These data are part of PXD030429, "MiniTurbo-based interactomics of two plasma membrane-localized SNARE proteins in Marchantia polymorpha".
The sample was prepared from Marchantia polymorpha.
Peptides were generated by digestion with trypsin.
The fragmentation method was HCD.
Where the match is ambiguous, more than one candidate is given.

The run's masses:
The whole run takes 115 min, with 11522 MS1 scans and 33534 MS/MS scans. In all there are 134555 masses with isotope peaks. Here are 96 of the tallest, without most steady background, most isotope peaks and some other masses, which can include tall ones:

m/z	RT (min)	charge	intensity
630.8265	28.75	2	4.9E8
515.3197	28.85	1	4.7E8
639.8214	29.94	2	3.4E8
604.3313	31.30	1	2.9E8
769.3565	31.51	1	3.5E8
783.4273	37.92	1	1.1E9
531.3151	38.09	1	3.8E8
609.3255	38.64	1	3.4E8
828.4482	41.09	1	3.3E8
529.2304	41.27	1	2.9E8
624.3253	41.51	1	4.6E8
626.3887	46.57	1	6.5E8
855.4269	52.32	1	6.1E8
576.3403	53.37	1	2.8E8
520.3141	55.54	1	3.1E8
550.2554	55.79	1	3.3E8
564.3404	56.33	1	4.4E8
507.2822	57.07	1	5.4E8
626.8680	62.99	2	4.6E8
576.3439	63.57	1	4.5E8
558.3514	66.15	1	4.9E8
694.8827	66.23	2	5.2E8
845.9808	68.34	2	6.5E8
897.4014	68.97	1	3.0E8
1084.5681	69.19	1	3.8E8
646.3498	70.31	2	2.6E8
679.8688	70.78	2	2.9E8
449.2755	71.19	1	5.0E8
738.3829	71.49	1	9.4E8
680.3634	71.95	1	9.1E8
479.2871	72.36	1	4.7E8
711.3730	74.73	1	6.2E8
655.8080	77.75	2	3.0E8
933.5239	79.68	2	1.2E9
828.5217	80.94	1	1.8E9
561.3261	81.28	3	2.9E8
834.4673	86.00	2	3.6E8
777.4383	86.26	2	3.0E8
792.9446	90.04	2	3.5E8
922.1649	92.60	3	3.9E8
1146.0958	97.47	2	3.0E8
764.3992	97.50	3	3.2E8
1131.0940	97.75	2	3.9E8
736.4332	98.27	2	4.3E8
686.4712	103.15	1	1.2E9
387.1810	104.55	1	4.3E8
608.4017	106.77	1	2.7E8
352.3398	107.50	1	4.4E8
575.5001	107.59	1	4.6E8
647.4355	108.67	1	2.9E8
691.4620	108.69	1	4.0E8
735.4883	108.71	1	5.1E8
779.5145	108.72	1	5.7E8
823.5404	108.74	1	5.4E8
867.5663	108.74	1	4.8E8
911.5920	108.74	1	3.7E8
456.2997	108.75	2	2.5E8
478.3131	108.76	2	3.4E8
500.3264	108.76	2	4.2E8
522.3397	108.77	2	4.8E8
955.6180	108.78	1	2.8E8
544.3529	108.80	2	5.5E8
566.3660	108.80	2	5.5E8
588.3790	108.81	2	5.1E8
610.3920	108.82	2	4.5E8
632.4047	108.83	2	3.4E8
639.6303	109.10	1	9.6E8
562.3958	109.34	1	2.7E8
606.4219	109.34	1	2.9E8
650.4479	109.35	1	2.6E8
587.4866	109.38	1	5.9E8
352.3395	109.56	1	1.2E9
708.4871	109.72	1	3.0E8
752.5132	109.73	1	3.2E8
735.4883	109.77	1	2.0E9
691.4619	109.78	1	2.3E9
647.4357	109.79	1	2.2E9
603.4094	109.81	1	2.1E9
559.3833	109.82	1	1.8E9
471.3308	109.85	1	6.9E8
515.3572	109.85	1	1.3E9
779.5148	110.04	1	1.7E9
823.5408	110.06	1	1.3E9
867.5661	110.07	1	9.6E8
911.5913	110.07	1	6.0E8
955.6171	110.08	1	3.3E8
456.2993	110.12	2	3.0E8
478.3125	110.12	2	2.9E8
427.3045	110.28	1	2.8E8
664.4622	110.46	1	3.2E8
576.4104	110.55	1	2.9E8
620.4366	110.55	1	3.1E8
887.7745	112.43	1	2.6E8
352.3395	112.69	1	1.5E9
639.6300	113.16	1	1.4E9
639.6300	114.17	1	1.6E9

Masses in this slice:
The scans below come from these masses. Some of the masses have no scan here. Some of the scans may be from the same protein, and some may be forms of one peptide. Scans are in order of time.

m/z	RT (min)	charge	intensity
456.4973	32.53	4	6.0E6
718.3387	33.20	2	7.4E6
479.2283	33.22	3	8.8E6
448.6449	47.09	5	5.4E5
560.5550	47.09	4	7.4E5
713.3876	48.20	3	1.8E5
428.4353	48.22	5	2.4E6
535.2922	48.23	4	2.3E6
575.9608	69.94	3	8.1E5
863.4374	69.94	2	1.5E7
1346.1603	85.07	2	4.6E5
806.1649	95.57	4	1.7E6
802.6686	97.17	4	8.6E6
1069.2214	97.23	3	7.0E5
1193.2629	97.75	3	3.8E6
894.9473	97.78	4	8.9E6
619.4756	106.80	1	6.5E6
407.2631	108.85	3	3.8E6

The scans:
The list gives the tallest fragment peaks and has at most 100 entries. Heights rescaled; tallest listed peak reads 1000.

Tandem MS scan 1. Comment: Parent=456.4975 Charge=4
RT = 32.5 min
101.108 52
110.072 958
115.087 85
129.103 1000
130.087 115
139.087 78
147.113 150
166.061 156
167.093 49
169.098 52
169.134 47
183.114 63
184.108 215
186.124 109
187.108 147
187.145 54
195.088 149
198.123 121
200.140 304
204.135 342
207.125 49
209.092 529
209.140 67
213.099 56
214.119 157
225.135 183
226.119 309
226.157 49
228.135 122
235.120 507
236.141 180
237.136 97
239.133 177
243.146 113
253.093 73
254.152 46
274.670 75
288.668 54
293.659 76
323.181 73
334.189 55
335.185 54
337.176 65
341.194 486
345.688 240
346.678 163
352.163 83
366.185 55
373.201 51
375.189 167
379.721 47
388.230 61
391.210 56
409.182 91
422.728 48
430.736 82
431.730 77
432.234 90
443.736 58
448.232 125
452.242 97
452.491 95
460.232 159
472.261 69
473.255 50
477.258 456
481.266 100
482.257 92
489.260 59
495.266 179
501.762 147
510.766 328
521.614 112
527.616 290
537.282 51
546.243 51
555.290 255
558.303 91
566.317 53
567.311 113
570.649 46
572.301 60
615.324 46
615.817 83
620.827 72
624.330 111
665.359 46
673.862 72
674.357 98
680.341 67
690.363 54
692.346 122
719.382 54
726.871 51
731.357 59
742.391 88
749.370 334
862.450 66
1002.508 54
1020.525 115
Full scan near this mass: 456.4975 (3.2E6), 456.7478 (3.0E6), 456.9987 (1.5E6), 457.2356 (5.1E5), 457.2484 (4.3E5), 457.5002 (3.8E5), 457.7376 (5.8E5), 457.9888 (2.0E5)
Identified fragments:
mz,ion
147.113,y1 +K
204.135,y2 +G
341.194,y3 +H
555.290,y5 +VD
692.346,y6 +H
346.678,y6++
749.370,y7 +G
375.189,y7++
862.450,y8 +I
431.730,y8++
482.257,y9++ +T
1020.525,y10 +G
510.766,y10++
567.311,y11++ +I
624.330,y12++ +N
673.862,y13++ +V
742.391,y14++ +H
495.266,y14+++
527.616,y15+++ +P
243.146,b2 +NK
477.258,b4 +PH
239.133,b4++
288.668,b5++ +V
690.363,b6 +N
345.688,b6++
481.266,b9++ +IGT
566.317,b11++ +IG
129.103,y1-H2O
130.087,y1-NH3
186.124,y2-H2O
187.108,y2-NH3
323.181,y3-H2O
537.282,y5-H2O
731.357,y7-H2O
366.185,y7-H2O++
422.728,y8-H2O++
473.255,y9-H2O++
1002.508,y10-H2O
501.762,y10-H2O++
558.303,y11-H2O++
615.324,y12-H2O++
615.817,y12-NH3++
225.135,b2-H2O
226.119,b2-NH3
460.232,b4-NH3
337.176,b6-NH3++
472.261,b9-H2O++
452.242,precursor-NH3++++
167.093,GH-CO internal
195.088,GH internal
200.140,NI-CO internal
207.125,PH-CO internal
209.140,HV-CO internal
214.119,VN internal
226.157,KP internal
228.135,NI internal
235.120,PH internal
237.136,HV internal
253.093,DH internal
334.189,PHV internal
352.163,HVD internal
409.182,GHVD internal
448.232,PHVN internal
101.108,imm(K)
110.072,imm(H)
452.491,precursor-NH3++++ 13C
Peptide call: NKPHVNIGTIGHVDHGK
P(correct): 99%
Protein: Elongation factor Tu (AXG93_1052s1180, A0A176VVX8)

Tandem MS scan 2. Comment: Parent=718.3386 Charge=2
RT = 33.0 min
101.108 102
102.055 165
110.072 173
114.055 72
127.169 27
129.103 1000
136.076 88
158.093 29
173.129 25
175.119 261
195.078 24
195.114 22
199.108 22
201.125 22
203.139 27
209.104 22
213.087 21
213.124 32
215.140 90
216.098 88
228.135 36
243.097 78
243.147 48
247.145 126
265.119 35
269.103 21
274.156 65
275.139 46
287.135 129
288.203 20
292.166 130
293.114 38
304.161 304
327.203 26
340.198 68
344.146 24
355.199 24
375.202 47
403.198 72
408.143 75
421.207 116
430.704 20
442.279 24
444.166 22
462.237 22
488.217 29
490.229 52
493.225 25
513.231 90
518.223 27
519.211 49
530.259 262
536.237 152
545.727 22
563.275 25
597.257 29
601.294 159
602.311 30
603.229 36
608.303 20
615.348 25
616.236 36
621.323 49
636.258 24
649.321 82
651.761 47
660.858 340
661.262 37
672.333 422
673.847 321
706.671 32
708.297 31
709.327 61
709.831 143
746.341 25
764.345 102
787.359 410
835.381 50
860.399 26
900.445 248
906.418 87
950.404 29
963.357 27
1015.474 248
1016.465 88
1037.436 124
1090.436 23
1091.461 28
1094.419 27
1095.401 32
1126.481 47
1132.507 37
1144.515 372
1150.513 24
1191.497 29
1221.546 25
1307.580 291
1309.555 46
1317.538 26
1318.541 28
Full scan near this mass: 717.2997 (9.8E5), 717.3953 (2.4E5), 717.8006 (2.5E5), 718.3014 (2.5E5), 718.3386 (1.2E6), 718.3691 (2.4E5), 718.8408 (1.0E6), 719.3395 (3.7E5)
Identified fragments:
mz,ion
175.119,y1 +R
304.161,y2 +E
530.259,y4 +PE
601.294,y5 +A
672.333,y6 +A
787.359,y7 +D
900.445,y8 +I
1015.474,y9 +D
1144.515,y10 +E
1307.580,y11 +Y
292.166,b2 +KY
421.207,b3 +E
536.237,b4 +D
649.321,b5 +I
764.345,b6 +D
835.381,b7 +A
906.418,b8 +A
158.093,y1-NH3
287.135,y2-NH3
513.231,y4-NH3
274.156,b2-H2O
275.139,b2-NH3
403.198,b3-H2O
518.223,b4-H2O
519.211,b4-NH3
746.341,b6-H2O
101.108,a1
621.323,a5
709.831,precursor-NH3++
265.119,YE-CO internal
293.114,YE internal
344.146,DID internal
408.143,YED internal
102.055,imm(E)
136.076,imm(Y)
Peptide call: KYEDIDAAPEER
P(correct): 99%
Protein: Elongation factor Tu (AXG93_1052s1180, A0A176VVX8)

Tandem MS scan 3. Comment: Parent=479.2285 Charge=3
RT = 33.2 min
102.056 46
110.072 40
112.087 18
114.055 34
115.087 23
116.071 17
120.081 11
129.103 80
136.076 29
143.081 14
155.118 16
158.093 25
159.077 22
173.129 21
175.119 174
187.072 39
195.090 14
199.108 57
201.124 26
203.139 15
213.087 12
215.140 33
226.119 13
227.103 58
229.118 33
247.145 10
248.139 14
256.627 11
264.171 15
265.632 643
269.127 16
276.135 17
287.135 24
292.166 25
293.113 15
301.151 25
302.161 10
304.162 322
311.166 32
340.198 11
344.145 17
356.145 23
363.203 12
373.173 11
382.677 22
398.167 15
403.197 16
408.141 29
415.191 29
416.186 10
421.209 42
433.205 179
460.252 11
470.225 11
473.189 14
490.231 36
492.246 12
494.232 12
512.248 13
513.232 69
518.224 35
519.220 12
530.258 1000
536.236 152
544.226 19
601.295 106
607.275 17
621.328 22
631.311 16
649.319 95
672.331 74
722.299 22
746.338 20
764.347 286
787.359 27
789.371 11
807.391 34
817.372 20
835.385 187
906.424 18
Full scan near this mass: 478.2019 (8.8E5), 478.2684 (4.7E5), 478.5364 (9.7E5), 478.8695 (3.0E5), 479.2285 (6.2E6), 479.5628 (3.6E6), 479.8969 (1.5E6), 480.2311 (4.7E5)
The same neutral mass as scan 2, at another charge and at about the same time. Shared peaks include scan 2's b7, b8, y1, y2, y4, y5, y6 and y7.
Identified fragments:
mz,ion
175.119,y1 +R
304.162,y2 +E
433.205,y3 +E
530.258,y4 +P
265.632,y4++
601.295,y5 +A
301.151,y5++
672.331,y6 +A
787.359,y7 +D
292.166,b2 +KY
421.209,b3 +E
536.236,b4 +D
649.319,b5 +I
764.347,b6 +D
382.677,b6++
835.385,b7 +A
906.424,b8 +A
158.093,y1-NH3
287.135,y2-NH3
415.191,y3-H2O
512.248,y4-H2O
513.232,y4-NH3
256.627,y4-H2O++
403.197,b3-H2O
518.224,b4-H2O
631.311,b5-H2O
746.338,b6-H2O
817.372,b7-H2O
264.171,a2
621.328,a5
807.391,a7
115.087,AA-CO internal
143.081,AA internal
159.077,DA-CO internal
187.072,DA internal
199.108,PE-CO internal
201.124,DI-CO internal
227.103,PE internal
229.118,DI internal
293.113,YE internal
344.145,DID internal
356.145,PEE internal
408.141,YED internal
473.189,EDID internal
102.056,imm(E)
112.087,imm(R-NH3)
136.076,imm(Y)
Peptide call: KYEDIDAAPEER
P(correct): 99%
Protein: Elongation factor Tu (AXG93_1052s1180, A0A176VVX8)

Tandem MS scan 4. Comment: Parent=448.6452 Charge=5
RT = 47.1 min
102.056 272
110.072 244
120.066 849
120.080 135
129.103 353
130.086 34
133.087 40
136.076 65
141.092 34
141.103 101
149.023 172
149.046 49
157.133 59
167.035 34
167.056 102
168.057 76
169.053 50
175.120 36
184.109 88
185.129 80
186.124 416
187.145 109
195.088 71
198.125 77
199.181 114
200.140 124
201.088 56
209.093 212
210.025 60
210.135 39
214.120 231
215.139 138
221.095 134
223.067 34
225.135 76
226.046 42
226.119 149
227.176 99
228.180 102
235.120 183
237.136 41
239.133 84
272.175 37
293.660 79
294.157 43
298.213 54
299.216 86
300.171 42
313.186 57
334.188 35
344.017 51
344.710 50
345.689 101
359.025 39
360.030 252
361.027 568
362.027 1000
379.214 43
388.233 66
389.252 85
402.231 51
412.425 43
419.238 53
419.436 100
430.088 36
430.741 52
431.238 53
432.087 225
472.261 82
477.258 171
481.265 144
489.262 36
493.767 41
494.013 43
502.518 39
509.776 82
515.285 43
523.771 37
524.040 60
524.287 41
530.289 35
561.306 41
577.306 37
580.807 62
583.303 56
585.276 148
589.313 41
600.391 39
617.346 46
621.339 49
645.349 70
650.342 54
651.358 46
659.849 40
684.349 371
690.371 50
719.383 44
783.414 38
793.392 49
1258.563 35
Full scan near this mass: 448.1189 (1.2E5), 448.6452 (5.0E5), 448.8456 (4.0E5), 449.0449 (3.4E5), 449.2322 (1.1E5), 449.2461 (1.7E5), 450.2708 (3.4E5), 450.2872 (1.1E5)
Relative to scan 1, the neutral mass is about 416.23 Da heavier. Shared peaks include scan 1's b4, b4++, b6, b6++ and b9++. Shifted by that mass, divided by the ion's charge: scan 1's y7++ to 583.303 (y11++ here).
Identified fragments:
mz,ion
120.066,y1 +T
379.214,y7++
583.303,y11++
477.258,b4
239.133,b4++
690.371,b6 +VN
345.689,b6++
402.231,b7++ +I
430.741,b8++ +G
481.265,b9++ +T
102.056,y1-H2O
215.139,y2-H2O
225.135,b2-H2O
226.119,b2-NH3
472.261,b9-H2O++
294.157,GHV internal
334.188,PHV internal
110.072,imm(H)
Peptide call: NKPHVNIGTIGHVDHGKTTLT
P(correct): 90%
Protein: Elongation factor Tu (AXG93_1052s1180, A0A176VVX8)

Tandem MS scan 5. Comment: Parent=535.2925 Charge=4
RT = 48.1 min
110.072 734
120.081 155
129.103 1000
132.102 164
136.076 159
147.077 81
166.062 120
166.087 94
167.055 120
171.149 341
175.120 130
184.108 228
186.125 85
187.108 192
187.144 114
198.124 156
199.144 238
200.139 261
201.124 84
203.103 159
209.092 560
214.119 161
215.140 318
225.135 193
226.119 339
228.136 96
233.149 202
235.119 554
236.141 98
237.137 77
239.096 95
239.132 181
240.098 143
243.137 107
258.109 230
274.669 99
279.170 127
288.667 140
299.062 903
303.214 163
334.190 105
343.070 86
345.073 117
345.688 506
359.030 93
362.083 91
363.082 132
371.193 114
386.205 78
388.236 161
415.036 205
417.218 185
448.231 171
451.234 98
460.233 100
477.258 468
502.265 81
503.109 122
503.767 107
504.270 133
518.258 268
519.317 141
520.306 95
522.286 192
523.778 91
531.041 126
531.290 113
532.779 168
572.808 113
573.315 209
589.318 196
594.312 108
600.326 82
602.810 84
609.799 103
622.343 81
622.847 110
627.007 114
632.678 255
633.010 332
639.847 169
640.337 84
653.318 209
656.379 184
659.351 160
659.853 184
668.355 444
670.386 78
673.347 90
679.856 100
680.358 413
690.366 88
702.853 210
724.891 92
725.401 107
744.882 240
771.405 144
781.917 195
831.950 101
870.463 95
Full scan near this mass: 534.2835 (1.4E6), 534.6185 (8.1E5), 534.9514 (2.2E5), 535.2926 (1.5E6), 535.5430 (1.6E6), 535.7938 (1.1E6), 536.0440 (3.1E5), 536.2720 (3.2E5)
Relative to scan 4, this peptide measures about 101.05 Da lighter. The peaks in common include scan 4's b4, b4++, b6 and b6++. Moved by the same mass, divided by the ion's charge: that scan's y11++ to 532.779 (y10++ here).
Identified fragments:
mz,ion
132.102,y1 +L
233.149,y2 +T
519.317,y5 +GKT
656.379,y6 +H
771.405,y7 +D
386.205,y7++
870.463,y8 +V
504.270,y9++ +H
532.779,y10++ +G
589.318,y11++ +I
639.847,y12++ +T
668.355,y13++ +G
724.891,y14++ +I
781.917,y15++ +N
600.326,y17+++ +HV
632.678,y18+++ +P
477.258,b4
239.132,b4++
288.667,b5++ +V
690.366,b6 +N
345.688,b6++
215.140,y2-H2O
523.778,y10-H2O++
659.351,y13-H2O++
659.853,y13-NH3++
225.135,b2-H2O
226.119,b2-NH3
460.233,b4-NH3
673.347,b6-NH3
531.041,precursor-NH3++++
334.190,PHV internal
448.231,PHVN internal
110.072,imm(H)
531.290,precursor-NH3++++ 13C
633.010,y18+++ 13C
Peptide call: NKPHVNIGTIGHVDHGKTTL
P(correct): 99%
Protein: Elongation factor Tu (AXG93_1052s1180, A0A176VVX8)

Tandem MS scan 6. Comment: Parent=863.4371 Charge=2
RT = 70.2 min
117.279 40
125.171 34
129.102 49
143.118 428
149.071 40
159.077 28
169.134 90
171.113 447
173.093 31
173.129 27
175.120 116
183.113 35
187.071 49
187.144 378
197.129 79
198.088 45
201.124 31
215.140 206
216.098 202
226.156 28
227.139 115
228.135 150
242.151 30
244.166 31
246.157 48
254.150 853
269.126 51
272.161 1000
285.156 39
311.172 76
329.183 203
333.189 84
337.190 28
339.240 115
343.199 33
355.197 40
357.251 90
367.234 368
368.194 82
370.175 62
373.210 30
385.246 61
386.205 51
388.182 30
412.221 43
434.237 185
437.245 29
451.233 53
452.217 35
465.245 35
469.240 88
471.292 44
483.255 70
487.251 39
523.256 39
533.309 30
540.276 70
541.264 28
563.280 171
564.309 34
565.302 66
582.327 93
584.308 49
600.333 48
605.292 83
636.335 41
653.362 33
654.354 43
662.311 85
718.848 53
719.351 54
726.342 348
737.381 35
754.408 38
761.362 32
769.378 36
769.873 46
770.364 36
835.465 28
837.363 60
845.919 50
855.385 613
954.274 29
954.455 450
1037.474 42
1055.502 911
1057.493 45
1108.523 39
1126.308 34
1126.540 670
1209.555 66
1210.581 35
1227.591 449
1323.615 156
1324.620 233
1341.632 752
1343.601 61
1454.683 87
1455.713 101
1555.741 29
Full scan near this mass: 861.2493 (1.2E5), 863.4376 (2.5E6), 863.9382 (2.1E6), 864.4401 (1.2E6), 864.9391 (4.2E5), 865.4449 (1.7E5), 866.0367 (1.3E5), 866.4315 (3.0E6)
Identified fragments:
mz,ion
175.120,y1 +R
246.157,y2 +A
333.189,y3 +S
434.237,y4 +T
563.280,y5 +E
726.342,y6 +Y
855.385,y7 +E
954.455,y8 +V
1055.502,y9 +T
1126.540,y10 +A
1227.591,y11 +T
1341.632,y12 +N
171.113,b2 +GI
272.161,b3 +T
385.246,b4 +I
600.333,b6 +NT
1108.523,y10-H2O
605.292,y11-H2O++
1323.615,y12-H2O
662.311,y12-H2O++
719.351,y13-NH3++
769.378,y14-H2O++
769.873,y14-NH3++
254.150,b3-H2O
367.234,b4-H2O
582.327,b6-H2O
653.362,b7-H2O
654.354,b7-NH3
754.408,b8-H2O
143.118,a2
244.166,a3
357.251,a4
159.077,SA internal
173.093,TA internal
173.129,TV-CO internal
183.113,TV-H2O internal
187.144,IT-CO internal
197.129,IT-H2O internal
198.088,NT-H2O internal
201.124,TV internal
215.140,IT internal
216.098,NT internal
228.135,IN internal
311.172,TIN-H2O internal
329.183,TIN internal
373.210,TATV internal
388.182,NTAT internal
1324.620,y12-H2O 13C
Peptide call: GITINTATVEYETSAR
P(correct): 99%
Protein: Elongation factor Tu (AXG93_1052s1180, A0A176VVX8)

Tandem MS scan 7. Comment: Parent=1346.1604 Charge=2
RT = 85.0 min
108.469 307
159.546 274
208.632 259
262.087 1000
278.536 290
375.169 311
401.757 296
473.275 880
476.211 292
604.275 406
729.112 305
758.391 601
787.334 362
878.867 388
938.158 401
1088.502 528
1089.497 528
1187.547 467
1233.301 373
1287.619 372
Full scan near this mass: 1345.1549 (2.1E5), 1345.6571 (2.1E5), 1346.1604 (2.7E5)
Identified fragments:
mz,ion
473.275,y4
758.391,y7 +GPM
1088.502,y11
262.087,b2 +NM[+15.9949]
375.169,b3 +I
476.211,b4 +T
604.275,b6 +GA
1089.497,y11 13C
Peptide call: NM[+15.9949]ITGAAQMDGAILVVSGADGPMPQTK with an M+2 precursor
P(correct): 90%
Protein: Elongation factor Tu (AXG93_1052s1180, A0A176VVX8)

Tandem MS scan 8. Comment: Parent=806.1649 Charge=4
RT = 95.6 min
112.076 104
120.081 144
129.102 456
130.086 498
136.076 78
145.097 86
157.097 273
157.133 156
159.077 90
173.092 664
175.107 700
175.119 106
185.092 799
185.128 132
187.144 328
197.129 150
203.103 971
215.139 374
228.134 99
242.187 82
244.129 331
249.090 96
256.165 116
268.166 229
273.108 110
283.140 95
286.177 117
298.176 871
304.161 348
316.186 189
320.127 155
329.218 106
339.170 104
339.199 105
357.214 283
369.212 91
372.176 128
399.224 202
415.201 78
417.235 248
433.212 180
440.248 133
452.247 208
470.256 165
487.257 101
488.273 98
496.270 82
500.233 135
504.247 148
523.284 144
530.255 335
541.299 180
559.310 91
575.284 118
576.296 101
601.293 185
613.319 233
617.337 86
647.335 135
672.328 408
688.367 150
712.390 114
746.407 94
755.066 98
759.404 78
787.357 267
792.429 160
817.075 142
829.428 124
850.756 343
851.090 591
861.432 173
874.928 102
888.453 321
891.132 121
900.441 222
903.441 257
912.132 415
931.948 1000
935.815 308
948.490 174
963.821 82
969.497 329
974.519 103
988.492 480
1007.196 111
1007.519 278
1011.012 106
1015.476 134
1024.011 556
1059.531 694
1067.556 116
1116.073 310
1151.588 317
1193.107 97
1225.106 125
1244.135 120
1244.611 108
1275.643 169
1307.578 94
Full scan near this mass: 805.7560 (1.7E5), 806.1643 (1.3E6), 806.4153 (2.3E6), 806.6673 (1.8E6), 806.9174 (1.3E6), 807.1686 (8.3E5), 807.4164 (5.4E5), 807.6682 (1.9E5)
Relative to scan 3, this peptide measures about 1785.97 Da heavier. Recurring here: that scan's y1, y2, y3, y4, y5, y6 and y7.
Identified fragments:
mz,ion
175.119,y1 +R
304.161,y2 +E
433.212,y3 +E
530.255,y4 +P
601.293,y5 +A
672.328,y6 +A
787.357,y7 +D
900.441,y8 +I
1015.476,y9 +D
1307.578,y11 +YE
874.928,y16++
903.441,y17++ +G
931.948,y18++ +G
988.492,y19++ +I
1024.011,y20++ +A
1059.531,y21++ +A
1116.073,y22++ +L
1151.588,y23++ +A
1225.106,y24++ +M[+15.9949]
817.075,y24+++
850.756,y25+++ +T
888.453,y26+++ +L
912.132,y27+++ +A
935.815,y28+++ +A
969.497,y29+++ +T
1007.196,y30+++ +L
203.103,b2 +TT
316.186,b3 +L
417.235,b4 +T
488.273,b5 +A
559.310,b6 +A
415.201,y3-H2O
1193.107,y24-CH4SO++
185.092,b2-H2O
298.176,b3-H2O
399.224,b4-H2O
470.256,b5-H2O
541.299,b6-H2O
175.107,a2
145.097,TA-CO internal
157.133,AL-CO internal
173.092,TA internal
185.128,AL internal
187.144,TL-CO internal
197.129,TL-H2O internal
215.139,TL internal
228.134,IGG internal
244.129,TAA internal
249.090,TM[+15.9949] internal
256.165,AAL internal
268.166,LTA-H2O internal
286.177,LTA internal
320.127,TM[+15.9949]A internal
357.214,LTAA internal
136.076,imm(Y)
851.090,y25+++ 13C
Peptide call: TTLTAALTM[+15.9949]ALAAIGGGAGKKYEDIDAAPEER
P(correct): 99%
Protein: Elongation factor Tu (AXG93_1052s1180, A0A176VVX8)

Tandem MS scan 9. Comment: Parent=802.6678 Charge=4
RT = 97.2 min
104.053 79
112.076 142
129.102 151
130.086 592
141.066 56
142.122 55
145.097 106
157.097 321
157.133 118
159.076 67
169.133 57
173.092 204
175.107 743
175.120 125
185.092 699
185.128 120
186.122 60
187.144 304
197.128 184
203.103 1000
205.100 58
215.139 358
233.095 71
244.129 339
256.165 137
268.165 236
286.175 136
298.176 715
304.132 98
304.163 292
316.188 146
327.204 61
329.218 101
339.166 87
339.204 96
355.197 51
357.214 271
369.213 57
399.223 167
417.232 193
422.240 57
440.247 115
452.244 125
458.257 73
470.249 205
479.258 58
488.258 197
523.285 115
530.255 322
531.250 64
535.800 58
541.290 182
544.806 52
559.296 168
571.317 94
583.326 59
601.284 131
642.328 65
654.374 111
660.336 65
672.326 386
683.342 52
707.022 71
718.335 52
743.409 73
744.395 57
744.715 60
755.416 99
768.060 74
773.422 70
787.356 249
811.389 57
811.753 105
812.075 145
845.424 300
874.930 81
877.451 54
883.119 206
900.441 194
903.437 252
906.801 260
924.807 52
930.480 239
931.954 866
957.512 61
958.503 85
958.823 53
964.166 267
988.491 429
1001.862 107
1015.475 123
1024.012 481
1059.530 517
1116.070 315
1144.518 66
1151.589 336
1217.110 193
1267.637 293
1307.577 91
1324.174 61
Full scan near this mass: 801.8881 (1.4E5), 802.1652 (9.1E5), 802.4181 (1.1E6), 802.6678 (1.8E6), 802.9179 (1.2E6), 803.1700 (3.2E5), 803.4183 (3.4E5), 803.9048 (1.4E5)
Identified fragments:
mz,ion
175.120,y1 +R
304.163,y2 +E
530.255,y4 +PE
672.326,y6 +AA
787.356,y7 +D
900.441,y8 +I
1015.475,y9 +D
1144.518,y10 +E
1307.577,y11 +Y
718.335,y12++ +K
874.930,y16++
903.437,y17++ +G
931.954,y18++ +G
988.491,y19++ +I
1024.012,y20++ +A
1059.530,y21++ +A
1116.070,y22++ +L
744.395,y22+++
1151.589,y23++ +A
768.060,y23+++
1217.110,y24++ +M
811.753,y24+++
845.424,y25+++ +T
1324.174,y26++ +L
883.119,y26+++
906.801,y27+++ +A
930.480,y28+++ +A
964.166,y29+++ +T
1001.862,y30+++ +L
203.103,b2 +TT
316.188,b3 +L
417.232,b4 +T
185.092,b2-H2O
298.176,b3-H2O
399.223,b4-H2O
541.290,b6-H2O
654.374,b7-H2O
957.512,b10-H2O
175.107,a2
145.097,TA-CO internal
157.133,AL-CO internal
173.092,TA internal
185.128,AL internal
186.122,GK internal
187.144,TL-CO internal
197.128,TL-H2O internal
205.100,TM-CO internal
215.139,TL internal
233.095,TM internal
244.129,TAA internal
256.165,AAL internal
268.165,LTA-H2O internal
286.175,LTA internal
304.132,TMA internal
327.204,ALAA internal
357.214,LTAA internal
104.053,imm(M)
Peptide call: TTLTAALTMALAAIGGGAGKKYEDIDAAPEER with an M+2 precursor
P(correct): 99%
Protein: Elongation factor Tu (AXG93_1052s1180, A0A176VVX8)

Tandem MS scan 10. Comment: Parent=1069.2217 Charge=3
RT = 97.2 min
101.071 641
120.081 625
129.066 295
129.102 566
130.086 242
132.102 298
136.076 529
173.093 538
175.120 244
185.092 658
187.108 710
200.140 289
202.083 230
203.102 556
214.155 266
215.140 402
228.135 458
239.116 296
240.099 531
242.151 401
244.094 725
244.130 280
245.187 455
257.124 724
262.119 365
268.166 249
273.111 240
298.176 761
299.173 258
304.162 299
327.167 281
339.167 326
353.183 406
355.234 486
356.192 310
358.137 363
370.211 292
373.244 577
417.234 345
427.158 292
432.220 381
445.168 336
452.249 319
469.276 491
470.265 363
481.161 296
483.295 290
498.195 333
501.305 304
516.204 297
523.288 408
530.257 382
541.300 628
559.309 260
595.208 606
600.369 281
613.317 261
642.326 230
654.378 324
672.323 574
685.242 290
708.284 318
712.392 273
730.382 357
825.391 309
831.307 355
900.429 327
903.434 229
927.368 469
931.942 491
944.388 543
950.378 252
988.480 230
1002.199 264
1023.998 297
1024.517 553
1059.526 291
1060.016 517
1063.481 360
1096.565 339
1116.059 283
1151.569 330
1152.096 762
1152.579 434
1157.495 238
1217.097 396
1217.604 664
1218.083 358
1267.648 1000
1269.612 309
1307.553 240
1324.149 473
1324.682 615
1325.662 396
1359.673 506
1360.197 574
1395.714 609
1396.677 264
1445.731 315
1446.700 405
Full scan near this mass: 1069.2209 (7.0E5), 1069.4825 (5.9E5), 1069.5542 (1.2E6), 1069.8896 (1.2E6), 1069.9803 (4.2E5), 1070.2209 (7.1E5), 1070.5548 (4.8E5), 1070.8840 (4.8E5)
Relative to scan 8, this peptide measures about 15.99 Da lighter. Shared peaks include scan 8's y11, y17++, y18++, y19++, y20++, y21++, y22++ and y23++. Shifted by that mass, divided by the ion's charge: scan 8's y24++ to 1217.097.
Identified fragments:
mz,ion
175.120,y1 +R
304.162,y2 +E
530.257,y4 +PE
672.323,y6 +AA
900.429,y8 +ID
1307.553,y11 +YED
903.434,y17++
931.942,y18++ +G
988.480,y19++ +I
1023.998,y20++ +A
1059.526,y21++ +A
1116.059,y22++ +L
1151.569,y23++ +A
1217.097,y24++ +M
1324.149,y26++ +LT
1359.673,y27++ +A
1445.731,y29++ +TA
203.102,b2 +TT
417.234,b4 +LT
559.309,b6 +AA
1267.648,b26++
257.124,y4-NH3++
185.092,b2-H2O
298.176,b3-H2O
470.265,b5-H2O
541.300,b6-H2O
654.378,b7-H2O
136.076,imm(Y)
1217.604,y24++ 13C
Peptide call: TTLTAALTMALAAIGGGAGKKYEDIDAAPEER
P(correct): 99%
Protein: Elongation factor Tu (AXG93_1052s1180, A0A176VVX8)

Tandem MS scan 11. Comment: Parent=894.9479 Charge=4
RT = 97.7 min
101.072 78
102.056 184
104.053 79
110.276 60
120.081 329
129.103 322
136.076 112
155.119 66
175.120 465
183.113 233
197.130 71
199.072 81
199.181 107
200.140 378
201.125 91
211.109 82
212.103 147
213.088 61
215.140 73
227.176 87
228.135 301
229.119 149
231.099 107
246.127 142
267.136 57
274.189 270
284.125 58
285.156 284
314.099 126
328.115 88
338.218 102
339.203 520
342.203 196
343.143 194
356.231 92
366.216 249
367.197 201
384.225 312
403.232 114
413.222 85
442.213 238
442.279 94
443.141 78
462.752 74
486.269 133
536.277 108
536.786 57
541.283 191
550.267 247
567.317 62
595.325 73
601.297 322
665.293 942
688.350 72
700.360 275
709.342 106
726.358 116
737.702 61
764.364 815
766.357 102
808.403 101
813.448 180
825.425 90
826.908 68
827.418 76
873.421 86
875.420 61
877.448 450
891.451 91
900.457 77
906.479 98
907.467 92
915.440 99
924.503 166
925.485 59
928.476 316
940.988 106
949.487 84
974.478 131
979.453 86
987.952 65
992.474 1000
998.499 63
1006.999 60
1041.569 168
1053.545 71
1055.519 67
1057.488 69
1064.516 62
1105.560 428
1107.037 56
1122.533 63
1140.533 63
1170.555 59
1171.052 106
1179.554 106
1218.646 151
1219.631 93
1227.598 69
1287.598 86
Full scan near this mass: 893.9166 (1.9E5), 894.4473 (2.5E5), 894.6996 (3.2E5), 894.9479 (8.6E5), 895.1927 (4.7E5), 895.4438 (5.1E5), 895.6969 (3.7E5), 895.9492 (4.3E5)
Identified fragments:
mz,ion
175.120,y1 +R
274.189,y2 +V
403.232,y3 +E
550.267,y4 +M[+15.9949]
665.293,y5 +D
764.364,y6 +V
877.448,y7 +L
992.474,y8 +D
1105.560,y9 +L
1218.646,y10 +L
228.135,b2 +QV
285.156,b3 +G
384.225,b4 +V
595.325,b6 +PN
726.358,b7 +M
825.425,b8 +V
924.503,b9 +V
949.487,b17++
1006.999,b18++ +D
1064.516,b19++ +D
486.269,y4-CH4SO
601.297,y5-CH4SO
700.360,y6-CH4SO
813.448,y7-CH4SO
928.476,y8-CH4SO
211.109,b2-NH3
366.216,b4-H2O
367.197,b4-NH3
709.342,b7-NH3
808.403,b8-NH3
906.479,b9-H2O
907.467,b9-NH3
1053.545,b10-H2O
827.418,b15-NH3++
891.451,b16-NH3++
940.988,b17-NH3++
998.499,b18-NH3++
1055.519,b19-H2O++
1170.555,b21-H2O++
1171.052,b21-NH3++
1227.598,b22-NH3++
101.072,a1
200.140,a2
356.231,a4
197.130,VP internal
199.181,LL-CO internal
201.125,LD-CO internal
212.103,PN internal
213.088,TE-H2O internal
227.176,LL internal
229.119,LD internal
231.099,TE internal
342.203,LLD internal
343.143,PNM internal
442.213,VPNM internal
541.283,PNMVV internal
688.350,PNMVVF internal
102.056,imm(E)
104.053,imm(M)
120.081,imm(F)
Peptide call: QVGVPNMVVFLNKEDQVDDTELLDLVDM[+15.9949]EVR with an M+1 precursor
P(correct): 95%
Protein: Elongation factor Tu (AXG93_1052s1180, A0A176VVX8)

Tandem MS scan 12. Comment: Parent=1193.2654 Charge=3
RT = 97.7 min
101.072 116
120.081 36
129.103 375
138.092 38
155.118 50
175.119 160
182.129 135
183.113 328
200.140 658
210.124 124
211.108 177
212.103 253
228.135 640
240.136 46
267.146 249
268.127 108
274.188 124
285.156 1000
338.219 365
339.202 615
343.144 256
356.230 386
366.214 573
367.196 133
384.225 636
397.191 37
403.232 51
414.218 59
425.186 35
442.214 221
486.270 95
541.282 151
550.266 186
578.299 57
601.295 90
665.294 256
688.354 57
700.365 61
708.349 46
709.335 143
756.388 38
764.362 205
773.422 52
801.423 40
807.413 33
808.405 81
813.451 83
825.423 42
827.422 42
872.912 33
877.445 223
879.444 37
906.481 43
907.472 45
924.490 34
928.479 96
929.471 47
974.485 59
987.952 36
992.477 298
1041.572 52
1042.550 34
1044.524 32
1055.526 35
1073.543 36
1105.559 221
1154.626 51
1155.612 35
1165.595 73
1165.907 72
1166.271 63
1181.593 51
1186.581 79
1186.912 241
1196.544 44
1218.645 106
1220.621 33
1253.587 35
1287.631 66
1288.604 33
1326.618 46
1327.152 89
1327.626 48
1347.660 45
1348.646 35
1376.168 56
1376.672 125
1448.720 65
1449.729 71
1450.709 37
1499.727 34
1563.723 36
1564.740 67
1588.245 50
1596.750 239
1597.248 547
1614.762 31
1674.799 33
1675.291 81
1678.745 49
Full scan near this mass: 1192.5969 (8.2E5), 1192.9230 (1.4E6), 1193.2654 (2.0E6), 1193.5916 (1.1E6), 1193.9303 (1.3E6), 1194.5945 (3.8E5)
Identified fragments:
mz,ion
175.119,y1 +R
274.188,y2 +V
403.232,y3 +E
550.266,y4 +M[+15.9949]
665.294,y5 +D
764.362,y6 +V
877.445,y7 +L
992.477,y8 +D
1105.559,y9 +L
1218.645,y10 +L
1448.720,y12 +TE
1253.587,y21++
1327.152,y22++ +F
1376.672,y23++ +V
1597.248,y27++
1675.291,y29++ +GV
228.135,b2 +QV
285.156,b3 +G
384.225,b4 +V
825.423,b8
924.490,b9 +V
486.270,y4-CH4SO
601.295,y5-CH4SO
700.365,y6-CH4SO
813.451,y7-CH4SO
928.479,y8-CH4SO
1588.245,y27-H2O++
210.124,b2-H2O
211.108,b2-NH3
267.146,b3-H2O
268.127,b3-NH3
366.214,b4-H2O
367.196,b4-NH3
578.299,b6-NH3
708.349,b7-H2O
709.335,b7-NH3
807.413,b8-H2O
808.405,b8-NH3
906.481,b9-H2O
907.472,b9-NH3
827.422,b15-H2O++
101.072,a1
200.140,a2
356.230,a4
1186.912,precursor-H2O+++
212.103,PN internal
343.144,PNM internal
442.214,VPNM internal
541.282,PNMVV internal
688.354,PNMVVF internal
120.081,imm(F)
1449.729,y12 13C
Peptide call: QVGVPNMVVFLN[+0.9840]KEDQVDDTELLDLVDM[+15.9949]EVR with an M+1 precursor
P(correct): 55%
Alternative assignments: QVGVPNMVVFLNKEDQ[+0.9840]VDDTELLDLVDM[+15.9949]EVR with an M+1 precursor (20%); QVGVPNMVVFLNKEDQVDDTELLDLVDM[+15.9949]EVR with an M+2 precursor (10%)
Deamidation and a 13C precursor both add about 1 Da.
Protein: Elongation factor Tu (AXG93_1052s1180, A0A176VVX8)

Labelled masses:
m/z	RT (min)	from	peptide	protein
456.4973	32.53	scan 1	NKPHVNIGTIGHVDHGK	Elongation factor Tu (A0A176VVX8)
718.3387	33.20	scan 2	KYEDIDAAPEER	Elongation factor Tu (A0A176VVX8)
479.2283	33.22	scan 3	KYEDIDAAPEER	Elongation factor Tu (A0A176VVX8)
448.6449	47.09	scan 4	NKPHVNIGTIGHVDHGKTTLT	Elongation factor Tu (A0A176VVX8)
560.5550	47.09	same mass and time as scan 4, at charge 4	NKPHVNIGTIGHVDHGKTTLT	Elongation factor Tu (A0A176VVX8)
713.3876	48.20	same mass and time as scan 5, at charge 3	NKPHVNIGTIGHVDHGKTTL	Elongation factor Tu (A0A176VVX8)
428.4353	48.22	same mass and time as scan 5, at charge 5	NKPHVNIGTIGHVDHGKTTL	Elongation factor Tu (A0A176VVX8)
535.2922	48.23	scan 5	NKPHVNIGTIGHVDHGKTTL	Elongation factor Tu (A0A176VVX8)
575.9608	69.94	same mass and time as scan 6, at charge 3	GITINTATVEYETSAR	Elongation factor Tu (A0A176VVX8)
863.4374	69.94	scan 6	GITINTATVEYETSAR	Elongation factor Tu (A0A176VVX8)
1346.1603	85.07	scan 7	NM[+15.9949]ITGAAQMDGAILVVSGADGPMPQTK with an M+2 precursor	Elongation factor Tu (A0A176VVX8)
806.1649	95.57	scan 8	TTLTAALTM[+15.9949]ALAAIGGGAGKKYEDIDAAPEER	Elongation factor Tu (A0A176VVX8)
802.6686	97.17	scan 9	TTLTAALTMALAAIGGGAGKKYEDIDAAPEER with an M+2 precursor	Elongation factor Tu (A0A176VVX8)
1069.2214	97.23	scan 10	TTLTAALTMALAAIGGGAGKKYEDIDAAPEER	Elongation factor Tu (A0A176VVX8)
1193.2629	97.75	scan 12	QVGVPNMVVFLN[+0.9840]KEDQVDDTELLDLVDM[+15.9949]EVR with an M+1 precursor (uncertain)	Elongation factor Tu (A0A176VVX8)
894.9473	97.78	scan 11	QVGVPNMVVFLNKEDQVDDTELLDLVDM[+15.9949]EVR with an M+1 precursor	Elongation factor Tu (A0A176VVX8)
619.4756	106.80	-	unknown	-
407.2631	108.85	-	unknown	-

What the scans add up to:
- Scans 1, 2, 3, 4, 5, 6, 7, 8, 9, 10, 11 and 12: 8 peptides of Elongation factor Tu (AXG93_1052s1180, A0A176VVX8). These scans cover residues 121-169, 172-187, 203-229 and 237-267 of its 521 residues.